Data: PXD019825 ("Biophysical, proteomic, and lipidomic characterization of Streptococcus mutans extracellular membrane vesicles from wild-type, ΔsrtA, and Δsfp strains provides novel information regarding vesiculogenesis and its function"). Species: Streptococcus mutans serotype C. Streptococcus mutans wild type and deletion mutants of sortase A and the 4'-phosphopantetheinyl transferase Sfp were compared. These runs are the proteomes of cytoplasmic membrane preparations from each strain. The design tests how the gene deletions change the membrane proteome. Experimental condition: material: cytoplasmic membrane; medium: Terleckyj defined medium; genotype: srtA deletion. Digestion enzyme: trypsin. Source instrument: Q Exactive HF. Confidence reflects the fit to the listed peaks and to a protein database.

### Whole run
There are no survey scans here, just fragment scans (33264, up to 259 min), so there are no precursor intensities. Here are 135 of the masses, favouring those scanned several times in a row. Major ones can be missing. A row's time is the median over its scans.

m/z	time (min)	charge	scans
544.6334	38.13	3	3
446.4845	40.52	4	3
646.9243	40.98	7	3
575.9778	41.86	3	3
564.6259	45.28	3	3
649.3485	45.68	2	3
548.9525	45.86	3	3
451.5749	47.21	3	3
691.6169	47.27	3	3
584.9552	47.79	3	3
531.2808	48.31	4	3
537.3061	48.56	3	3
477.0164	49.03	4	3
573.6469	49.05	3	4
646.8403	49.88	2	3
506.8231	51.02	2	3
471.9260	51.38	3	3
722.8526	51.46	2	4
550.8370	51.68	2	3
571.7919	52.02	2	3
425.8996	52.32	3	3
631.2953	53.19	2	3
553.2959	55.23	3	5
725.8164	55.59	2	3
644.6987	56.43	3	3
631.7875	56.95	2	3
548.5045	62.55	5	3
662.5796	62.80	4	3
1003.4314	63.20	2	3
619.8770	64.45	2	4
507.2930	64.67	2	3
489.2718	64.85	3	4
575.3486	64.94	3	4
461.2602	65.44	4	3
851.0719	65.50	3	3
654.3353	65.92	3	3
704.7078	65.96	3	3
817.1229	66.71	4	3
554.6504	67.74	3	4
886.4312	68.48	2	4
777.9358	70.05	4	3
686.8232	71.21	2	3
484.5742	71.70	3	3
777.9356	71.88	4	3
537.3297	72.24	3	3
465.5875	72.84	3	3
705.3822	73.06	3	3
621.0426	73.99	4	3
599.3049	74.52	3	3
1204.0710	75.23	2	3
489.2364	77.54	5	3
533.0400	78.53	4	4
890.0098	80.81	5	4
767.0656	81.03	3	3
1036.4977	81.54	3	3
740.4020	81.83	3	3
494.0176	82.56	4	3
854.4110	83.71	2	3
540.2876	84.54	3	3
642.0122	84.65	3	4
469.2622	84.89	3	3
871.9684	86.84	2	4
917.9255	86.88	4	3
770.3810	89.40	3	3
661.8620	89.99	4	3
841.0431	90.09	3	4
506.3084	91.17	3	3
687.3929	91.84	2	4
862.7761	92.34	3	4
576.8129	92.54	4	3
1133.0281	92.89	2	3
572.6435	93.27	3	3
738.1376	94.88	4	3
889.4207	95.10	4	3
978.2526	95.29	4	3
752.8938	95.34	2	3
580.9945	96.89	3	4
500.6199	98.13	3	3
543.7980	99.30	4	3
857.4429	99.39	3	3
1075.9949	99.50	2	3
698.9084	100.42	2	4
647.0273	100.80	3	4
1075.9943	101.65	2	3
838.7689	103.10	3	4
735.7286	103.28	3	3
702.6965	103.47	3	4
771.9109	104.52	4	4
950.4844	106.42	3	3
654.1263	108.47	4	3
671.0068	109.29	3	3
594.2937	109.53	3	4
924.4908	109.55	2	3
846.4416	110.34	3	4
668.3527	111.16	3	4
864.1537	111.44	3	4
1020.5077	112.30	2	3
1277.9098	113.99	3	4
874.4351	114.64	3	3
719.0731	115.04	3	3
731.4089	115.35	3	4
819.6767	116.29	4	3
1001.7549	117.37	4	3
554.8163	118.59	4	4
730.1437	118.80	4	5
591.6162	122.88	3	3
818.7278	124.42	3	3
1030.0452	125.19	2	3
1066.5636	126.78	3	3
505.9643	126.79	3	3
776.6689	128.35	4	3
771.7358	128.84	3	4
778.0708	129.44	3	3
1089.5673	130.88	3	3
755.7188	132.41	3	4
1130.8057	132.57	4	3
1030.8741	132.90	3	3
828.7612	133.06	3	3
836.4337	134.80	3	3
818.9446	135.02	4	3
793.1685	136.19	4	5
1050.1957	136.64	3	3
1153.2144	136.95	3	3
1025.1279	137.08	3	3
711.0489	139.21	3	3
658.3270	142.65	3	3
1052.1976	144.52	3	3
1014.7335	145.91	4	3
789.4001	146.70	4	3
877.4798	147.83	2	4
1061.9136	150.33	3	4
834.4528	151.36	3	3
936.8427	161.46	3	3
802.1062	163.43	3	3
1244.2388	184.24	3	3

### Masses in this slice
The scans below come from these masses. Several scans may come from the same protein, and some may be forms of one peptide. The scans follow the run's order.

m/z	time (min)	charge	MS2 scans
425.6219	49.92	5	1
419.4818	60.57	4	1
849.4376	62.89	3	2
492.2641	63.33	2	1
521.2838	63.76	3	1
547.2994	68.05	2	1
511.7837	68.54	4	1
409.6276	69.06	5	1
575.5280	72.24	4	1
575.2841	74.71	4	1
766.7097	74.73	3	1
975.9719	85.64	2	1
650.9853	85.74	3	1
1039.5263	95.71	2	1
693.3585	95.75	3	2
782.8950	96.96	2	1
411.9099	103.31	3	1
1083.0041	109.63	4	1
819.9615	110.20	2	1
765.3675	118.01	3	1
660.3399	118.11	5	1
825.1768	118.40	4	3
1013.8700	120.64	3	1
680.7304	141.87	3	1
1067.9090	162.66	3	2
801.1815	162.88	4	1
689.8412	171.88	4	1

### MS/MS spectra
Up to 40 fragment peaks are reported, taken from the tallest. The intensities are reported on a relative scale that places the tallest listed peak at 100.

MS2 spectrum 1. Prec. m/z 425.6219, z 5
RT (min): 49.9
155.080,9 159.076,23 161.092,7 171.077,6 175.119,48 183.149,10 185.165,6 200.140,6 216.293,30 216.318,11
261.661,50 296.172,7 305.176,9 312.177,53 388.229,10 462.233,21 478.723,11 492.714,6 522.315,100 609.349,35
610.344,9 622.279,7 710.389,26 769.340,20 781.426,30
Explained peaks: y1 175.12 | y2 312.18 | y4 522.32 | y4^2+ 261.66 | y5 609.35 | y5^2+ 305.18 | y6 710.39 | y7 781.43 | b4 462.23 | b8^2+ 492.71 | y5-H2O^2+ 296.17 | a2 159.08 | int. AK 200.14 | int. PQC(cam)HV 622.28 | int. PQC(cam)HVF 769.34
Interpretation: DAKFPQC(cam)HVFIATSPIHR, 0.90
From: 2-isopropylmalate synthase (leuA, A0AAX1K392)

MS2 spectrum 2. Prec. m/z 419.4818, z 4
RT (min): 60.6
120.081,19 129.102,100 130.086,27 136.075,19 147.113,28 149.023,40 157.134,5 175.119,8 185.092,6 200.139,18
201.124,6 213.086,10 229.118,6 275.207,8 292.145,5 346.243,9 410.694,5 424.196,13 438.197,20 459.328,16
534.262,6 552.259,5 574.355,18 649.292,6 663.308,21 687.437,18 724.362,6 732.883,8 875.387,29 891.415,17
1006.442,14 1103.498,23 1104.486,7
Explained peaks: y1 147.11 | y2 275.21 | y3 346.24 | y4 459.33 | y5 574.36 | y6 687.44 | y12^2+ 732.88 | y1-H2O 129.10 | y1-NH3 130.09 | int. VRDY 534.26 | imm(Y) 136.08
Interpretation: IPDVRDYELDLAKK, 0.99
From: Acetyltransferase (IGS65_007985, A0AAX1K1P1)

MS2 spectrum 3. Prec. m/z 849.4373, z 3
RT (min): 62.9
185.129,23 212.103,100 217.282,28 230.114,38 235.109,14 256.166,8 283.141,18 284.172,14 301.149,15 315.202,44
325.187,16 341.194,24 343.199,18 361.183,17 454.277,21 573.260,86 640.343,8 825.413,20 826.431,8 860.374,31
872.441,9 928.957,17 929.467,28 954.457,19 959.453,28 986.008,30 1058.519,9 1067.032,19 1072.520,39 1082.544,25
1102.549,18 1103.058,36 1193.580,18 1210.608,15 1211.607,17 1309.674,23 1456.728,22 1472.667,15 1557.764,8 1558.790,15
Explained peaks: y2 284.17 | y3 341.19 | y4 454.28 | y6 640.34 | y8 825.41 | y9 954.46 | y10 1082.54 | y11 1210.61 | y12 1309.67 | y13 1456.73 | y14 1557.76 | y17^2+ 928.96 | y19^2+ 1067.03 | y20^2+ 1102.55 | b3 230.11 | b4 343.20 | y11-NH3 1193.58 | y19-NH3^2+ 1058.52 | b3-H2O 212.10 | b4-H2O 325.19 | b11-H2O 1072.52 | a4 315.20 | int. AI 185.13 | int. AIA 256.17 | y17^2+ isotope 929.47 | y20^2+ isotope 1103.06 | y11 isotope 1211.61
Interpretation: ASAIAYINANTFVQKENAGEIGHK, 0.99
From: 2-isopropylmalate synthase (leuA, A0AAX1K392)
Probable co-eluting peptide: QVDADVLVATDPDADR, 2+, precursor 850.41. Ions: y3 361.18 | y5 573.26 | y8 860.37 | y14 1472.67

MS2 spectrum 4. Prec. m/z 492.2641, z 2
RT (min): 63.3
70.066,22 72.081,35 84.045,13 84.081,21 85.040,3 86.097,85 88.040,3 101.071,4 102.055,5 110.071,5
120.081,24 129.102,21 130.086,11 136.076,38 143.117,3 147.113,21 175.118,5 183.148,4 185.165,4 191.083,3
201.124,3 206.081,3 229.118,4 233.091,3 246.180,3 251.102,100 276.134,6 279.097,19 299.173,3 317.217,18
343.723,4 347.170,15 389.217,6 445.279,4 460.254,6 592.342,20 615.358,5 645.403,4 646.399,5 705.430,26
Explained peaks: y1 147.11 | y2 246.18 | y3 317.22 | y4 445.28 | y5 592.34 | y6 705.43 | b2 279.10 | y1-H2O 129.10 | y1-NH3 130.09 | a1 88.04 | a2 251.10 | int. FQ 276.13 | int. QAV 299.17 | int. FQA 347.17 | int. LFQ 389.22 | int. LFQA 460.25 | imm(V) 72.08 | imm(Q-NH3) 84.05 | imm(K-NH3) 84.08 | imm(L/I) 86.10 | imm(Q) 101.07 | imm(F) 120.08 | imm(Y) 136.08
Interpretation: DYLFQAVK, 0.99
From: Helix-turn-helix transcriptional regulator (IGS65_004060, A0AAX1K4L2)

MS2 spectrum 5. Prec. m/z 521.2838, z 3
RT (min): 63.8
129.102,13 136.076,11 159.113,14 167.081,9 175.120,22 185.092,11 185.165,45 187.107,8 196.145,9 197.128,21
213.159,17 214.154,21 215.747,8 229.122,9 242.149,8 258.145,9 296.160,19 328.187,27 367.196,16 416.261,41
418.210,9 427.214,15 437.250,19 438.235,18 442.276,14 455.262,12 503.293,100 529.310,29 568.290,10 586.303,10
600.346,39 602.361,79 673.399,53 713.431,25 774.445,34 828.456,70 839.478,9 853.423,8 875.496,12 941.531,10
Explained peaks: y1 175.12 | y4 416.26 | y5 503.29 | y6 602.36 | y7 673.40 | y8 774.45 | y9 875.50 | b2 242.15 | b5 455.26 | b6 586.30 | b3-NH3 296.16 | b4-NH3 367.20 | b5-H2O 437.25 | b5-NH3 438.24 | b6-H2O 568.29 | a2 214.15 | int. VS-CO 159.11 | int. VS 187.11 | int. AVS 258.15
Interpretation: QIAAAMTTTAVSGLAR, 0.99
From: 2-isopropylmalate synthase (leuA, A0AAX1K392)

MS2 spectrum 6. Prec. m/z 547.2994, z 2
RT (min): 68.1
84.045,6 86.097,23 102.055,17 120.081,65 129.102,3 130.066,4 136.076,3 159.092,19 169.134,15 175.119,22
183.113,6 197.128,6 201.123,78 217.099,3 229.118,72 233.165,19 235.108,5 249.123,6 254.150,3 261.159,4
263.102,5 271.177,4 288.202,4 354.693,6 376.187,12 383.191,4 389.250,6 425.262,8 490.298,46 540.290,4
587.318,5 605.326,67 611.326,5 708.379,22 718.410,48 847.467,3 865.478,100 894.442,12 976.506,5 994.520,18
Explained peaks: y1 175.12 | y2 288.20 | y3 389.25 | y4 490.30 | y5 605.33 | y6 718.41 | y7 865.48 | y8 994.52 | b2 229.12 | b3 376.19 | y2-NH3 271.18 | y5-H2O 587.32 | y7-H2O 847.47 | y8-H2O 976.51 | a2 201.12 | int. FL-CO 233.17 | int. FL 261.16 | imm(E-H2O) 84.05 | imm(L/I) 86.10 | imm(E) 102.06 | imm(F) 120.08
Interpretation: VEFLDTTLR, 0.99
From: 2-isopropylmalate synthase (leuA, A0AAX1K392)
Probable co-eluting peptide: FDWTPVGEPADIHR, 3+, precursor 547.27. Ions: b2 263.10 | y3 425.26 | y4 540.29 | y5 611.33 | y6 708.38 | y8 894.44

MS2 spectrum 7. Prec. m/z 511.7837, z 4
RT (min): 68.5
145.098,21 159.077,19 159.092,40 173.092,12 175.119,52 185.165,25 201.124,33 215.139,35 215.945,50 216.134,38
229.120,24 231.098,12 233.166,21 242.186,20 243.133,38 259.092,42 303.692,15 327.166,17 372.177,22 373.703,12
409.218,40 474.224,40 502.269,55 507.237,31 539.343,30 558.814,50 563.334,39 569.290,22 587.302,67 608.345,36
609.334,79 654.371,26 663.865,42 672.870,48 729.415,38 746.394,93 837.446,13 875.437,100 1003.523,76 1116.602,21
Explained peaks: y1 175.12 | y3 409.22 | y5 609.33 | y6 746.39 | y6^2+ 373.70 | y7 875.44 | y8 1003.52 | y8^2+ 502.27 | y9 1116.60 | y9^2+ 558.81 | y10^2+ 608.35 | y11^2+ 672.87 | y12^2+ 729.42 | b2 216.13 | b3^2+ 173.09 | b4 474.22 | b5 587.30 | y11-H2O^2+ 663.87 | b3-H2O 327.17 | b5-H2O 569.29 | int. VT 201.12 | int. EI-CO 215.14 | int. EV 229.12 | int. EE-CO 231.10 | int. IK 242.19 | int. EI 243.13 | int. EE 259.09 | int. EEI 372.18
Interpretation: SKEEILEVIKEHVTYAR, 0.99
From: 2-isopropylmalate synthase (leuA, A0AAX1K392)

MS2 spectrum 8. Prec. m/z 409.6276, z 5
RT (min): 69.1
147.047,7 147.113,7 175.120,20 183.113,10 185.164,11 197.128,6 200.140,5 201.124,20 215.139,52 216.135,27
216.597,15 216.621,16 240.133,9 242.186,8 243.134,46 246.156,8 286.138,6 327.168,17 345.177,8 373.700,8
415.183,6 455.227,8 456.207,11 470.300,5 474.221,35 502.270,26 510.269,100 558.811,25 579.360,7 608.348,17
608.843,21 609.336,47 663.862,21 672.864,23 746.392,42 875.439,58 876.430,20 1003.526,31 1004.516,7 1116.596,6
Same neutral mass as scan 7, in a different charge state. Shared peaks include that scan's y6, y6^2+, y7, y8, y8^2+, y9^2+, y10^2+ and y11^2+.
Explained peaks: y1 175.12 | y2 246.16 | y4 510.27 | y5 609.34 | y6 746.39 | y6^2+ 373.70 | y7 875.44 | y8 1003.53 | y8^2+ 502.27 | y9^2+ 558.81 | y10^2+ 608.35 | y11^2+ 672.86 | b2 216.14 | b3 345.18 | b4 474.22 | y11-H2O^2+ 663.86 | b3-H2O 327.17 | b4-H2O 456.21 | int. VT-H2O 183.11 | int. VT 201.12 | int. EI-CO 215.14 | int. IK 242.19 | int. EI 243.13 | int. EVIK 470.30
Interpretation: SKEEILEVIKEHVTYAR, 0.99
From: 2-isopropylmalate synthase (leuA, A0AAX1K392)

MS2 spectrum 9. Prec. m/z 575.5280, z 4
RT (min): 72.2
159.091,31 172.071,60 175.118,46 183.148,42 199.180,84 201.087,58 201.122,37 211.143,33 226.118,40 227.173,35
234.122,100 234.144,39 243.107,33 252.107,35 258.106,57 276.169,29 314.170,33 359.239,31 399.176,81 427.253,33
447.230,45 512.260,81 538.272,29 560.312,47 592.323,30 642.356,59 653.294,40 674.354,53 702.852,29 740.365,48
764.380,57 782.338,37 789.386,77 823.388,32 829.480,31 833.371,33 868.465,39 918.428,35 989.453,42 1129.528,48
Explained peaks: y2 234.14 | y7 764.38 | y10 1129.53 | y12^2+ 702.85 | a2 234.12
Interpretation: NFGNAYDIFKN(deam)HIDNSTLSK, 0.30 or N(deam)FGNAYDIFKNHIDNSTLSK, 0.10 or NFGN(deam)AYDIFKNHIDNSTLSK, 0.05
Too few site-determining ions to place the modification firmly.
From: Acetyltransferase (IGS65_007985, A0AAX1K1P1), if the peptide is right

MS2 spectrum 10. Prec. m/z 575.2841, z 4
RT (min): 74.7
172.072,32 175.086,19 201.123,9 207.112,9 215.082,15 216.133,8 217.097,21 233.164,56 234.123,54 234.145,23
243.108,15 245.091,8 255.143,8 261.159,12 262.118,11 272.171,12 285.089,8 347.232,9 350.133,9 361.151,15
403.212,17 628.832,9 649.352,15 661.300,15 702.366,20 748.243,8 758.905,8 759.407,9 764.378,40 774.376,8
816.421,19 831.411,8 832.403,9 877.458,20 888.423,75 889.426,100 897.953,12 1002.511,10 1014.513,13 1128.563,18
Explained peaks: y2 234.15 | y3 347.23 | y6 649.35 | y7 764.38 | y8 877.46 | y9 1014.51 | y10 1128.56 | y11^2+ 628.83 | y12^2+ 702.37 | y13^2+ 758.91 | y14^2+ 816.42 | y15^2+ 897.95 | b2 262.12 | y2-H2O 216.13 | b2-NH3 245.09 | a2 234.12 | int. GN 172.07 | int. LS 201.12 | int. IF-CO 233.16 | int. GNA 243.11 | int. IF 261.16 | int. AYD 350.13 | y13^2+ isotope 759.41
Interpretation: NFGNAYDIFKNHIDNSTLSK, 0.99
From: Acetyltransferase (IGS65_007985, A0AAX1K1P1)

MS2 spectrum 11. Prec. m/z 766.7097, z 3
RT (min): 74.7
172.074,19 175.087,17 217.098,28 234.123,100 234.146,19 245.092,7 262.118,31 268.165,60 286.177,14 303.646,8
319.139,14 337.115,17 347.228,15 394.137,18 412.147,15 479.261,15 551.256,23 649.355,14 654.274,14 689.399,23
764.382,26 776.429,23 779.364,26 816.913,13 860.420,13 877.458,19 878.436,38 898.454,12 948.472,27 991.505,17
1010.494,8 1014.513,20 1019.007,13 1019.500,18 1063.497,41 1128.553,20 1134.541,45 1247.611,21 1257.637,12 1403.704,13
Same neutral mass as scan 10, at another charge and at about the same time. Recurring here: scan 10's b2, y2, y3, y6, y7, y8, y9 and y10.
Explained peaks: y2 234.15 | y3 347.23 | y6 649.36 | y7 764.38 | y8 877.46 | y9 1014.51 | y10 1128.55 | y12 1403.70 | y18^2+ 1019.01 | b2 262.12 | b3 319.14 | y8-NH3 860.42 | y18-NH3^2+ 1010.49 | b2-NH3 245.09 | a2 234.12 | y18^2+ isotope 1019.50
Interpretation: NFGNAYDIFKNHIDNSTLSK, 0.99
From: Acetyltransferase (IGS65_007985, A0AAX1K1P1)

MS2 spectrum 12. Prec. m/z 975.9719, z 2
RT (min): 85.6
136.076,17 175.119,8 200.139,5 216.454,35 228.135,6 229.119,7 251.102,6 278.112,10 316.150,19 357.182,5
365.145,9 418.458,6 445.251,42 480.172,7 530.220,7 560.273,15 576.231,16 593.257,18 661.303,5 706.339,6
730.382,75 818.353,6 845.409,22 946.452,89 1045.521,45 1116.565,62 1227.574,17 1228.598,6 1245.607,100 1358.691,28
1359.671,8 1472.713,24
Explained peaks: y1 175.12 | y4 445.25 | y5 560.27 | y7 730.38 | y8 845.41 | y9 946.45 | y10 1045.52 | y11 1116.57 | y12 1245.61 | y13 1358.69 | y14 1472.71 | b2 229.12 | b3 316.15 | b5 593.26 | b6 706.34 | y3-NH3 357.18 | b5-NH3 576.23 | b7-NH3 818.35 | int. NI-CO 200.14 | int. NI 228.14 | int. SY 251.10 | int. YN 278.11 | int. SYN 365.15 | int. DSYN 480.17 | imm(Y) 136.08
Interpretation: LDSYNIEAVTDGIDAQAR, 0.99
From: 2-isopropylmalate synthase (leuA, A0AAX1K392)

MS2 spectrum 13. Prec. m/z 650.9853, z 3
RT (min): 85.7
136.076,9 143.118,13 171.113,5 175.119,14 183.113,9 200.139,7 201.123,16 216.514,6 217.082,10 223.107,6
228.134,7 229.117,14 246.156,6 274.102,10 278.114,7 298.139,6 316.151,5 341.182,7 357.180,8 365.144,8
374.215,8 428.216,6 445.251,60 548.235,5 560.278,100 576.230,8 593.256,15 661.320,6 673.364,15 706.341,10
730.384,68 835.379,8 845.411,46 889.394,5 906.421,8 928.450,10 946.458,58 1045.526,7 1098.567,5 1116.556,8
The same neutral mass as scan 12, at another charge and at about the same time. Shared peaks include scan 12's y1, y4, y5, y7, y8, y9, y10 and y11.
Explained peaks: y1 175.12 | y2 246.16 | y3 374.22 | y4 445.25 | y5 560.28 | y6 673.36 | y7 730.38 | y8 845.41 | y9 946.46 | y10 1045.53 | y11 1116.56 | b2 229.12 | b3 316.15 | b5 593.26 | b6 706.34 | b7 835.38 | b8 906.42 | y7-NH3^2+ 357.18 | y9-H2O 928.45 | b3-H2O 298.14 | b5-NH3 576.23 | b8-NH3 889.39 | a2 201.12 | int. AV-CO 143.12 | int. AV 171.11 | int. NI-CO 200.14 | int. TD 217.08 | int. NI 228.13 | int. TDG 274.10 | int. YN 278.11 | int. SYN 365.14 | int. NIEA 428.22 | imm(Y) 136.08
Interpretation: LDSYNIEAVTDGIDAQAR, 0.99
From: 2-isopropylmalate synthase (leuA, A0AAX1K392)

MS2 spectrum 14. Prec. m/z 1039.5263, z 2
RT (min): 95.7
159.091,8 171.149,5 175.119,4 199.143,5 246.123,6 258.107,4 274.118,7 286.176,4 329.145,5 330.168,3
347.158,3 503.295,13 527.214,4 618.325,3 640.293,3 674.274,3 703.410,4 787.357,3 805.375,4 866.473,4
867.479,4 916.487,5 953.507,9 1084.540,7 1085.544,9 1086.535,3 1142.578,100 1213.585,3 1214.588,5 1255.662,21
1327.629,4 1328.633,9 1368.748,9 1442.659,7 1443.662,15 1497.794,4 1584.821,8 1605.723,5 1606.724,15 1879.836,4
Explained peaks: y1 175.12 | y5 503.30 | y6 618.33 | y9 916.49 | y11 1142.58 | y12 1255.66 | y13 1368.75 | y14 1497.79 | y15 1584.82 | b4 347.16 | b3-H2O 258.11 | b4-H2O 329.15 | b8-H2O 805.38 | int. SEL 330.17 | int. PEAQVD 640.29
Interpretation: SSTAFSELLPEAQVDAAVSR, 0.99
From: Acetyltransferase (IGS65_007985, A0AAX1K1P1)
Probable co-eluting peptide: VVSWYDNEMSYTSQLVR, 2+, precursor 1038.99. Ions: b2 199.14 | b3 286.18 | y6 703.41 | y7 866.47 | y8 953.51 | y9 1084.54 | y10 1213.59 | y11 1327.63 | y12 1442.66 | y13 1605.72

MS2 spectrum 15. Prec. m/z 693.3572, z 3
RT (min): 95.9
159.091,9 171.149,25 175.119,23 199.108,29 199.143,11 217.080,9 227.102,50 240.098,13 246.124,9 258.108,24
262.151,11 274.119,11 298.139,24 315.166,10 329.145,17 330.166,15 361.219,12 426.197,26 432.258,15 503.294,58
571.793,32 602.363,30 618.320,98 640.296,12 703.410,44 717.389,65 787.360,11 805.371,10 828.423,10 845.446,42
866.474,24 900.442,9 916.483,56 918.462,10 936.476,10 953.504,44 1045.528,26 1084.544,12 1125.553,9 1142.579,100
The same neutral mass as scan 14, at another charge and at about the same time. Shared peaks include scan 14's y1, y5, y6, y9 and y11.
Explained peaks: y1 175.12 | y2 262.15 | y3 361.22 | y4 432.26 | y5 503.29 | y6 618.32 | y7 717.39 | y8 845.45 | y9 916.48 | y10 1045.53 | y11 1142.58 | y11^2+ 571.79 | y8-NH3 828.42 | y11-NH3 1125.55 | b3-H2O 258.11 | b4-H2O 329.15 | b8-H2O 805.37 | b9-H2O 918.46 | int. PE-CO 199.11 | int. SE 217.08 | int. PE 227.10 | int. PEA 298.14 | int. SEL 330.17 | int. PEAQ 426.20 | int. PEAQVD 640.30
Interpretation: SSTAFSELLPEAQVDAAVSR, 0.90
From: Acetyltransferase (IGS65_007985, A0AAX1K1P1)

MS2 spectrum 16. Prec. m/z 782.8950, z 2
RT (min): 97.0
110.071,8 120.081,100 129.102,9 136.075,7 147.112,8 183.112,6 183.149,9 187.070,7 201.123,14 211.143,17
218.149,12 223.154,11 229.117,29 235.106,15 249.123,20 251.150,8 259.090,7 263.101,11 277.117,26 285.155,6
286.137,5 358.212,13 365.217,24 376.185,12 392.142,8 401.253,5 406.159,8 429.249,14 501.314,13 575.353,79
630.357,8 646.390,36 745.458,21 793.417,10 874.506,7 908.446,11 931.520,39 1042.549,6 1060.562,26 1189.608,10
Explained peaks: y1 147.11 | y2 218.15 | y3 365.22 | y5 575.35 | y6 646.39 | y7 745.46 | y8 874.51 | y9 931.52 | y10 1060.56 | y11 1189.61 | b2 229.12 | b3 376.19 | y1-H2O 129.10 | y10-H2O 1042.55 | a2 201.12 | int. PL-CO 183.15 | int. EG 187.07 | int. PL 211.14 | int. DF-CO 235.11 | int. FE-CO 249.12 | int. EE 259.09 | int. DF 263.10 | int. FE 277.12 | int. GEV 286.14 | int. PLF 358.21 | int. DFE 392.14 | int. FEE 406.16 | int. APLF 429.25 | imm(F) 120.08
Interpretation: LDFEEGEVAPLFAK, 0.99
From: 2-isopropylmalate synthase (leuA, A0AAX1K392)

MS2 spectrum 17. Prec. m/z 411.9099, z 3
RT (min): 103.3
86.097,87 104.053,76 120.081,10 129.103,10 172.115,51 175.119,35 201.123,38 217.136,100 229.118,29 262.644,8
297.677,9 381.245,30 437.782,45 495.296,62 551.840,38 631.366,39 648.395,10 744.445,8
Explained peaks: y1 175.12 | y5 648.40 | y6^2+ 381.25 | y7^2+ 437.78 | y8^2+ 495.30 | y9^2+ 551.84 | y5-NH3 631.37 | y6-NH3 744.45 | a2 217.14 | int. ID-CO 201.12 | int. ID 229.12 | imm(L/I) 86.10 | imm(M) 104.05 | imm(F) 120.08
Interpretation: MIDLLGFLRR, 0.99
From: Acetyltransferase (IGS65_007985, A0AAX1K1P1)

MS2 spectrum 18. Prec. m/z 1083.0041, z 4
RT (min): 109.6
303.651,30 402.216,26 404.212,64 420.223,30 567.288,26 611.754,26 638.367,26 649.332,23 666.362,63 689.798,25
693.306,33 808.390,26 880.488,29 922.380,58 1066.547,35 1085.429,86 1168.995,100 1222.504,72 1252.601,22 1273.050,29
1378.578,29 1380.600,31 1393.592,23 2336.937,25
Explained peaks: y4 404.21 | y7 693.31 | y9 922.38 | y10 1085.43 | y11 1222.50 | y11^2+ 611.75 | y13 1378.58 | y13^2+ 689.80 | b3 420.22 | b4 567.29 | b5 666.36 | b7 880.49 | b9 1066.55 | b3-H2O 402.22 | b5-NH3 649.33 | a5 638.37
Interpretation: KYQFVTIADWYQAAVAHPEIWTESDGVHYNDSSDEGAK picked at isotope +1, 0.75 or KYQFVTIADWYQ(deam)AAVAHPEIWTESDGVHYNDSSDEGAK, 0.15
The 1 Da shift has two readings: isotope or deamidation.
From: Acetyltransferase (IGS65_007985, A0AAX1K1P1)

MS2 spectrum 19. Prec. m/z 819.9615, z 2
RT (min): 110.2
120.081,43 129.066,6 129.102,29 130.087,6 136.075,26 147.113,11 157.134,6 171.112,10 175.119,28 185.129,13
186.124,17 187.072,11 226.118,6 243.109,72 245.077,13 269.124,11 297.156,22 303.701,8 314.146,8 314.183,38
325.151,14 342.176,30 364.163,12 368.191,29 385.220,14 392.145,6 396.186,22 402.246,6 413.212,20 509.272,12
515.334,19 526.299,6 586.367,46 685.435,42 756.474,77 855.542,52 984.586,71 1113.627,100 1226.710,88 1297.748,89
Explained peaks: y1 175.12 | y3 402.25 | y4 515.33 | y5 586.37 | y6 685.44 | y7 756.47 | y8 855.54 | y9 984.59 | y10 1113.63 | y11 1226.71 | y12 1297.75 | b2 129.07 | b3 243.11 | b4 342.18 | b5 413.21 | b6 526.30 | y3-NH3 385.22 | b4-NH3 325.15 | b5-NH3 396.19 | b6-NH3 509.27 | a4 314.18 | int. AL-CO 157.13 | int. VA 171.11 | int. AL 185.13
Interpretation: AGNVALEEVAVALNIR, 0.99
From: 2-isopropylmalate synthase (leuA, A0AAX1K392)

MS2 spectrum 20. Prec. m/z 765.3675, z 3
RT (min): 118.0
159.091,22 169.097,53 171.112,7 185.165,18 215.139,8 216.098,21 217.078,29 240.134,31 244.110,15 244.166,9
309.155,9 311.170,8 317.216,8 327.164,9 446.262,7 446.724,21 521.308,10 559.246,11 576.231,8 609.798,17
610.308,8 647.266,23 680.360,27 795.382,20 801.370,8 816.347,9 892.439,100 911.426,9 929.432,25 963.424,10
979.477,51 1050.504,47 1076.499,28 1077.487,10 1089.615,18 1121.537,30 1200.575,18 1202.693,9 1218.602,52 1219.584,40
Explained peaks: y3 317.22 | y4 446.26 | y6 680.36 | y7 795.38 | y8 892.44 | y8^2+ 446.72 | y9 979.48 | y10 1050.50 | y11 1121.54 | y12 1218.60 | y12^2+ 609.80 | b2 244.11 | b5 559.25 | b7 801.37 | b9 929.43 | b10 1076.50 | y12-H2O 1200.58 | b9-H2O 911.43 | int. PA 169.10 | int. GI 171.11 | int. PAA 240.13 | int. PAAS 327.16 | int. PDSFE 576.23 | int. PDSFEA 647.27 | imm(W) 159.09
Interpretation: WGISDIEAGFPAASPDSFEAVK, 0.99
From: 2-isopropylmalate synthase (leuA, A0AAX1K392)

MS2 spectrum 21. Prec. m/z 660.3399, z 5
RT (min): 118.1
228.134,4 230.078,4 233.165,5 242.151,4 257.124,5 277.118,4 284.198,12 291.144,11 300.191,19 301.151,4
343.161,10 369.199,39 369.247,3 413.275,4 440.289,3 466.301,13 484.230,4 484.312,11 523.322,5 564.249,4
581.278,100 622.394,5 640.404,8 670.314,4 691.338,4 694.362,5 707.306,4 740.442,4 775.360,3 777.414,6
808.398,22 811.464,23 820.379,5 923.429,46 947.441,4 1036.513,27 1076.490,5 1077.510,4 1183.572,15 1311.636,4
Explained peaks: y3 369.20 | y4 484.23 | y5 581.28 | y5^2+ 291.14 | y6 694.36 | y7 808.40 | y8 923.43 | y9 1036.51 | y10 1183.57 | y11 1311.64 | b3 300.19 | b4 413.28 | b5 484.31 | b7 640.40 | y5-NH3 564.25 | b5-H2O 466.30 | b7-H2O 622.39 | int. NI 228.13 | int. DN 230.08 | int. IQ 242.15 | int. QQ 257.12 | int. VLA 284.20 | int. VNS 301.15 | int. DNI 343.16
Interpretation: TVVLAVGVNSVEGYKDNIQQFIDNLPDGHR, 0.90
From: Acetyltransferase (IGS65_007985, A0AAX1K1P1)

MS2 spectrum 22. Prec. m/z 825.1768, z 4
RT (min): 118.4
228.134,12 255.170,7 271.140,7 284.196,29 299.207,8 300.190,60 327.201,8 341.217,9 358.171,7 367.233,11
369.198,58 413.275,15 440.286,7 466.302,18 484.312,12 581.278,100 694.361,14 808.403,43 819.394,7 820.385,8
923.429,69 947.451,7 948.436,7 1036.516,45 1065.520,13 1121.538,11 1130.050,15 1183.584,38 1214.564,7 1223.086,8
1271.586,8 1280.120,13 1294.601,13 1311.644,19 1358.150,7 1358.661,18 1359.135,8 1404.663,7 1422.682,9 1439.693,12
Same neutral mass as scan 21, in a different charge state and at about the same time. Recurring here: scan 21's y3, y5, y6, y7, y8, y9, y10 and y11.
Explained peaks: y3 369.20 | y5 581.28 | y6 694.36 | y7 808.40 | y8 923.43 | y9 1036.52 | y10 1183.58 | y11 1311.64 | y12 1439.69 | y18^2+ 1065.52 | y19^2+ 1130.05 | y21^2+ 1223.09 | y22^2+ 1280.12 | y24^2+ 1358.15 | b3 300.19 | b4 413.28 | b5 484.31 | y11-NH3 1294.60 | y12-NH3 1422.68 | y22-NH3^2+ 1271.59 | b5-H2O 466.30 | int. NI 228.13 | int. GVN 271.14 | int. VLA 284.20 | int. AVGV 327.20 | int. LAVG 341.22 | int. KDN 358.17 | y24^2+ isotope 1358.66
Interpretation: TVVLAVGVNSVEGYKDNIQQFIDNLPDGHR, 0.99
From: Acetyltransferase (IGS65_007985, A0AAX1K1P1)

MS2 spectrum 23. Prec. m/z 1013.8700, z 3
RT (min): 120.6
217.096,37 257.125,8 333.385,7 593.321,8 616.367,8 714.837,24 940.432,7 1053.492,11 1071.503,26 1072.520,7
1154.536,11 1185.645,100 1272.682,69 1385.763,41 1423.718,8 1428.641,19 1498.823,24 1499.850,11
Explained peaks: y5 616.37 | y10 1185.65 | y10^2+ 593.32 | y11 1272.68 | y12 1385.76 | y13 1498.82 | b9 1071.50 | b12 1428.64 | b12^2+ 714.84 | b8-H2O 940.43 | b9-H2O 1053.49 | b10-H2O 1154.54 | int. QQ 257.13
Interpretation: LFDTNHETITQQIILSPETEINTILR, 0.90
From: HD domain-containing protein (IGS65_004430, A0AAX1K4K8)

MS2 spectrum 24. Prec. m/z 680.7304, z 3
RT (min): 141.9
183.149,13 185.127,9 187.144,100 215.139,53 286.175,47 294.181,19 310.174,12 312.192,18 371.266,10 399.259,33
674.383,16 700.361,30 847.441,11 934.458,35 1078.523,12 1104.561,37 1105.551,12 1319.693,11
Explained peaks: y2 310.17 | y5 700.36 | y6 847.44 | y7 934.46 | y9 1104.56 | b2 215.14 | b3 286.18 | b4 399.26 | a2 187.14 | a4 371.27 | int. LA 185.13 | int. PIT-H2O 294.18 | int. PIT 312.19
Interpretation: TLAIIPITLGLSFYQVYK, 0.90
From: UPF0324 membrane protein SMU_2059c (SMU_2059c, Q8DRZ4)

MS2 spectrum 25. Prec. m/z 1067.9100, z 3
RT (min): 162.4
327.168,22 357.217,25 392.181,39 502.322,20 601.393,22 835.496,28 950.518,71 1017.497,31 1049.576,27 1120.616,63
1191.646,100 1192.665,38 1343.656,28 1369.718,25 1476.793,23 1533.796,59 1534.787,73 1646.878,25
Explained peaks: y4 502.32 | y5 601.39 | y7 835.50 | y8 950.52 | y9 1049.58 | y10 1120.62 | y11 1191.65 | y14 1476.79 | y15 1533.80 | y16 1646.88 | b4 357.22 | b10 1017.50 | b13 1343.66 | int. PTQ 327.17 | y15 isotope 1534.79
Interpretation: GIVSPANYNTPTQIVIGGEVAAVDYAVELLK, 0.90
From: Malonyl CoA-acyl carrier protein transacylase (fabD, Q8CWW8)

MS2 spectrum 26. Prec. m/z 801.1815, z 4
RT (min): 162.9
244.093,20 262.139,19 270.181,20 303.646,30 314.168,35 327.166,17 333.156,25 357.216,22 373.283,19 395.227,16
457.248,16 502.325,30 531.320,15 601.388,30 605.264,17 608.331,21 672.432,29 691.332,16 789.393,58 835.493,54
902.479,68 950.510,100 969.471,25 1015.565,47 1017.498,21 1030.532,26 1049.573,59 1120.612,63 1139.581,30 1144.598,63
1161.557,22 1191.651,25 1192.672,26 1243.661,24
Same neutral mass as scan 25, at another charge and at about the same time. Shared peaks include scan 25's b10, y4, y5, y7, y8, y9, y10 and y11.
Explained peaks: y3 373.28 | y4 502.33 | y5 601.39 | y6 672.43 | y7 835.49 | y8 950.51 | y9 1049.57 | y10 1120.61 | y11 1191.65 | b3 270.18 | b4 357.22 | b10 1017.50 | int. GGE 244.09 | int. PTQ 327.17
Interpretation: GIVSPANYNTPTQIVIGGEVAAVDYAVELLK, 0.90
From: Malonyl CoA-acyl carrier protein transacylase (fabD, Q8CWW8)
Probable co-eluting peptide: DVVLLDVTPLSLGIETMGGVFTK, 3+, precursor 802.11. Ions: b3 314.17 | y3 395.23 | y9 969.47 | y11 1139.58

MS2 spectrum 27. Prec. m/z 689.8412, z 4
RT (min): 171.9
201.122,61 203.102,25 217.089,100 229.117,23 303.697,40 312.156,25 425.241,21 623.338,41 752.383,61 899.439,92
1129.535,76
Explained peaks: y5 623.34 | y6 752.38 | y7 899.44 | y9 1129.54 | b2 229.12 | b3-H2O 312.16 | b4-H2O 425.24 | a2 201.12
Interpretation: EVTLLTVEQDIDDGVTEFEVEFTK, 0.60
From: PepSY domain-containing protein (IGS65_005655, A0AAX1K148), if the peptide is right

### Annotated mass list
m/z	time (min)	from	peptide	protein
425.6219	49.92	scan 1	DAKFPQC(cam)HVFIATSPIHR	leuA
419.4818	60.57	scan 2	IPDVRDYELDLAKK	Acetyltransferase (A0AAX1K1P1)
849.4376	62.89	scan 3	ASAIAYINANTFVQKENAGEIGHK	leuA
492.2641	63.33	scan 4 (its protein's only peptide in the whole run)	DYLFQAVK	Helix-turn-helix transcriptional regulator (A0AAX1K4L2) (rests on one peptide)
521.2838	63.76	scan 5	QIAAAMTTTAVSGLAR	leuA
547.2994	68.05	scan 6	VEFLDTTLR	leuA
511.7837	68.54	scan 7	SKEEILEVIKEHVTYAR	leuA
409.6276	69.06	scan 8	SKEEILEVIKEHVTYAR	leuA
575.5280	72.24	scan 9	NFGNAYDIFKN(deam)HIDNSTLSK (only a guess)	Acetyltransferase (A0AAX1K1P1), if the peptide is right
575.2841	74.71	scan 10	NFGNAYDIFKNHIDNSTLSK	Acetyltransferase (A0AAX1K1P1)
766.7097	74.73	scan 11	NFGNAYDIFKNHIDNSTLSK	Acetyltransferase (A0AAX1K1P1)
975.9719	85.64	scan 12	LDSYNIEAVTDGIDAQAR	leuA
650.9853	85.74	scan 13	LDSYNIEAVTDGIDAQAR	leuA
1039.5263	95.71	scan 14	SSTAFSELLPEAQVDAAVSR	Acetyltransferase (A0AAX1K1P1)
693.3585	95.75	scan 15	SSTAFSELLPEAQVDAAVSR	Acetyltransferase (A0AAX1K1P1)
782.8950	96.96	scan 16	LDFEEGEVAPLFAK	leuA
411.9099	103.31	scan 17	MIDLLGFLRR	Acetyltransferase (A0AAX1K1P1)
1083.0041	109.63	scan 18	KYQFVTIADWYQAAVAHPEIWTESDGVHYNDSSDEGAK picked at isotope +1 (uncertain)	Acetyltransferase (A0AAX1K1P1)
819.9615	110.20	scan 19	AGNVALEEVAVALNIR	leuA
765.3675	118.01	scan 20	WGISDIEAGFPAASPDSFEAVK	leuA
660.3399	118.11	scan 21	TVVLAVGVNSVEGYKDNIQQFIDNLPDGHR	Acetyltransferase (A0AAX1K1P1)
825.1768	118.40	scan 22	TVVLAVGVNSVEGYKDNIQQFIDNLPDGHR	Acetyltransferase (A0AAX1K1P1)
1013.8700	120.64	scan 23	LFDTNHETITQQIILSPETEINTILR	HD domain-containing protein (A0AAX1K4K8)
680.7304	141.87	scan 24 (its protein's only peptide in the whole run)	TLAIIPITLGLSFYQVYK	SMU_2059c (rests on one peptide)
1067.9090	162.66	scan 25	GIVSPANYNTPTQIVIGGEVAAVDYAVELLK	fabD
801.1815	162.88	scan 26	GIVSPANYNTPTQIVIGGEVAAVDYAVELLK	fabD
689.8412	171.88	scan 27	EVTLLTVEQDIDDGVTEFEVEFTK (uncertain)	PepSY domain-containing protein (A0AAX1K148), if the peptide is right

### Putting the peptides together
- Scans 1, 3, 5, 6, 7, 8, 12, 13, 16, 19 and 20: 9 peptides of 2-isopropylmalate synthase (leuA, A0AAX1K392). These scans cover residues 4-12, 37-74, 89-106, 113-129, 235-250, 345-358, 445-462 and 488-511 of its 521 residues.
- Scans 2, 10, 11, 14, 15, 17, 18, 21 and 22: 6 peptides of Acetyltransferase (IGS65_007985, A0AAX1K1P1). These scans cover residues 58-67, 439-508 and 522-572 of its 596 residues. Scan 9 may belong here too.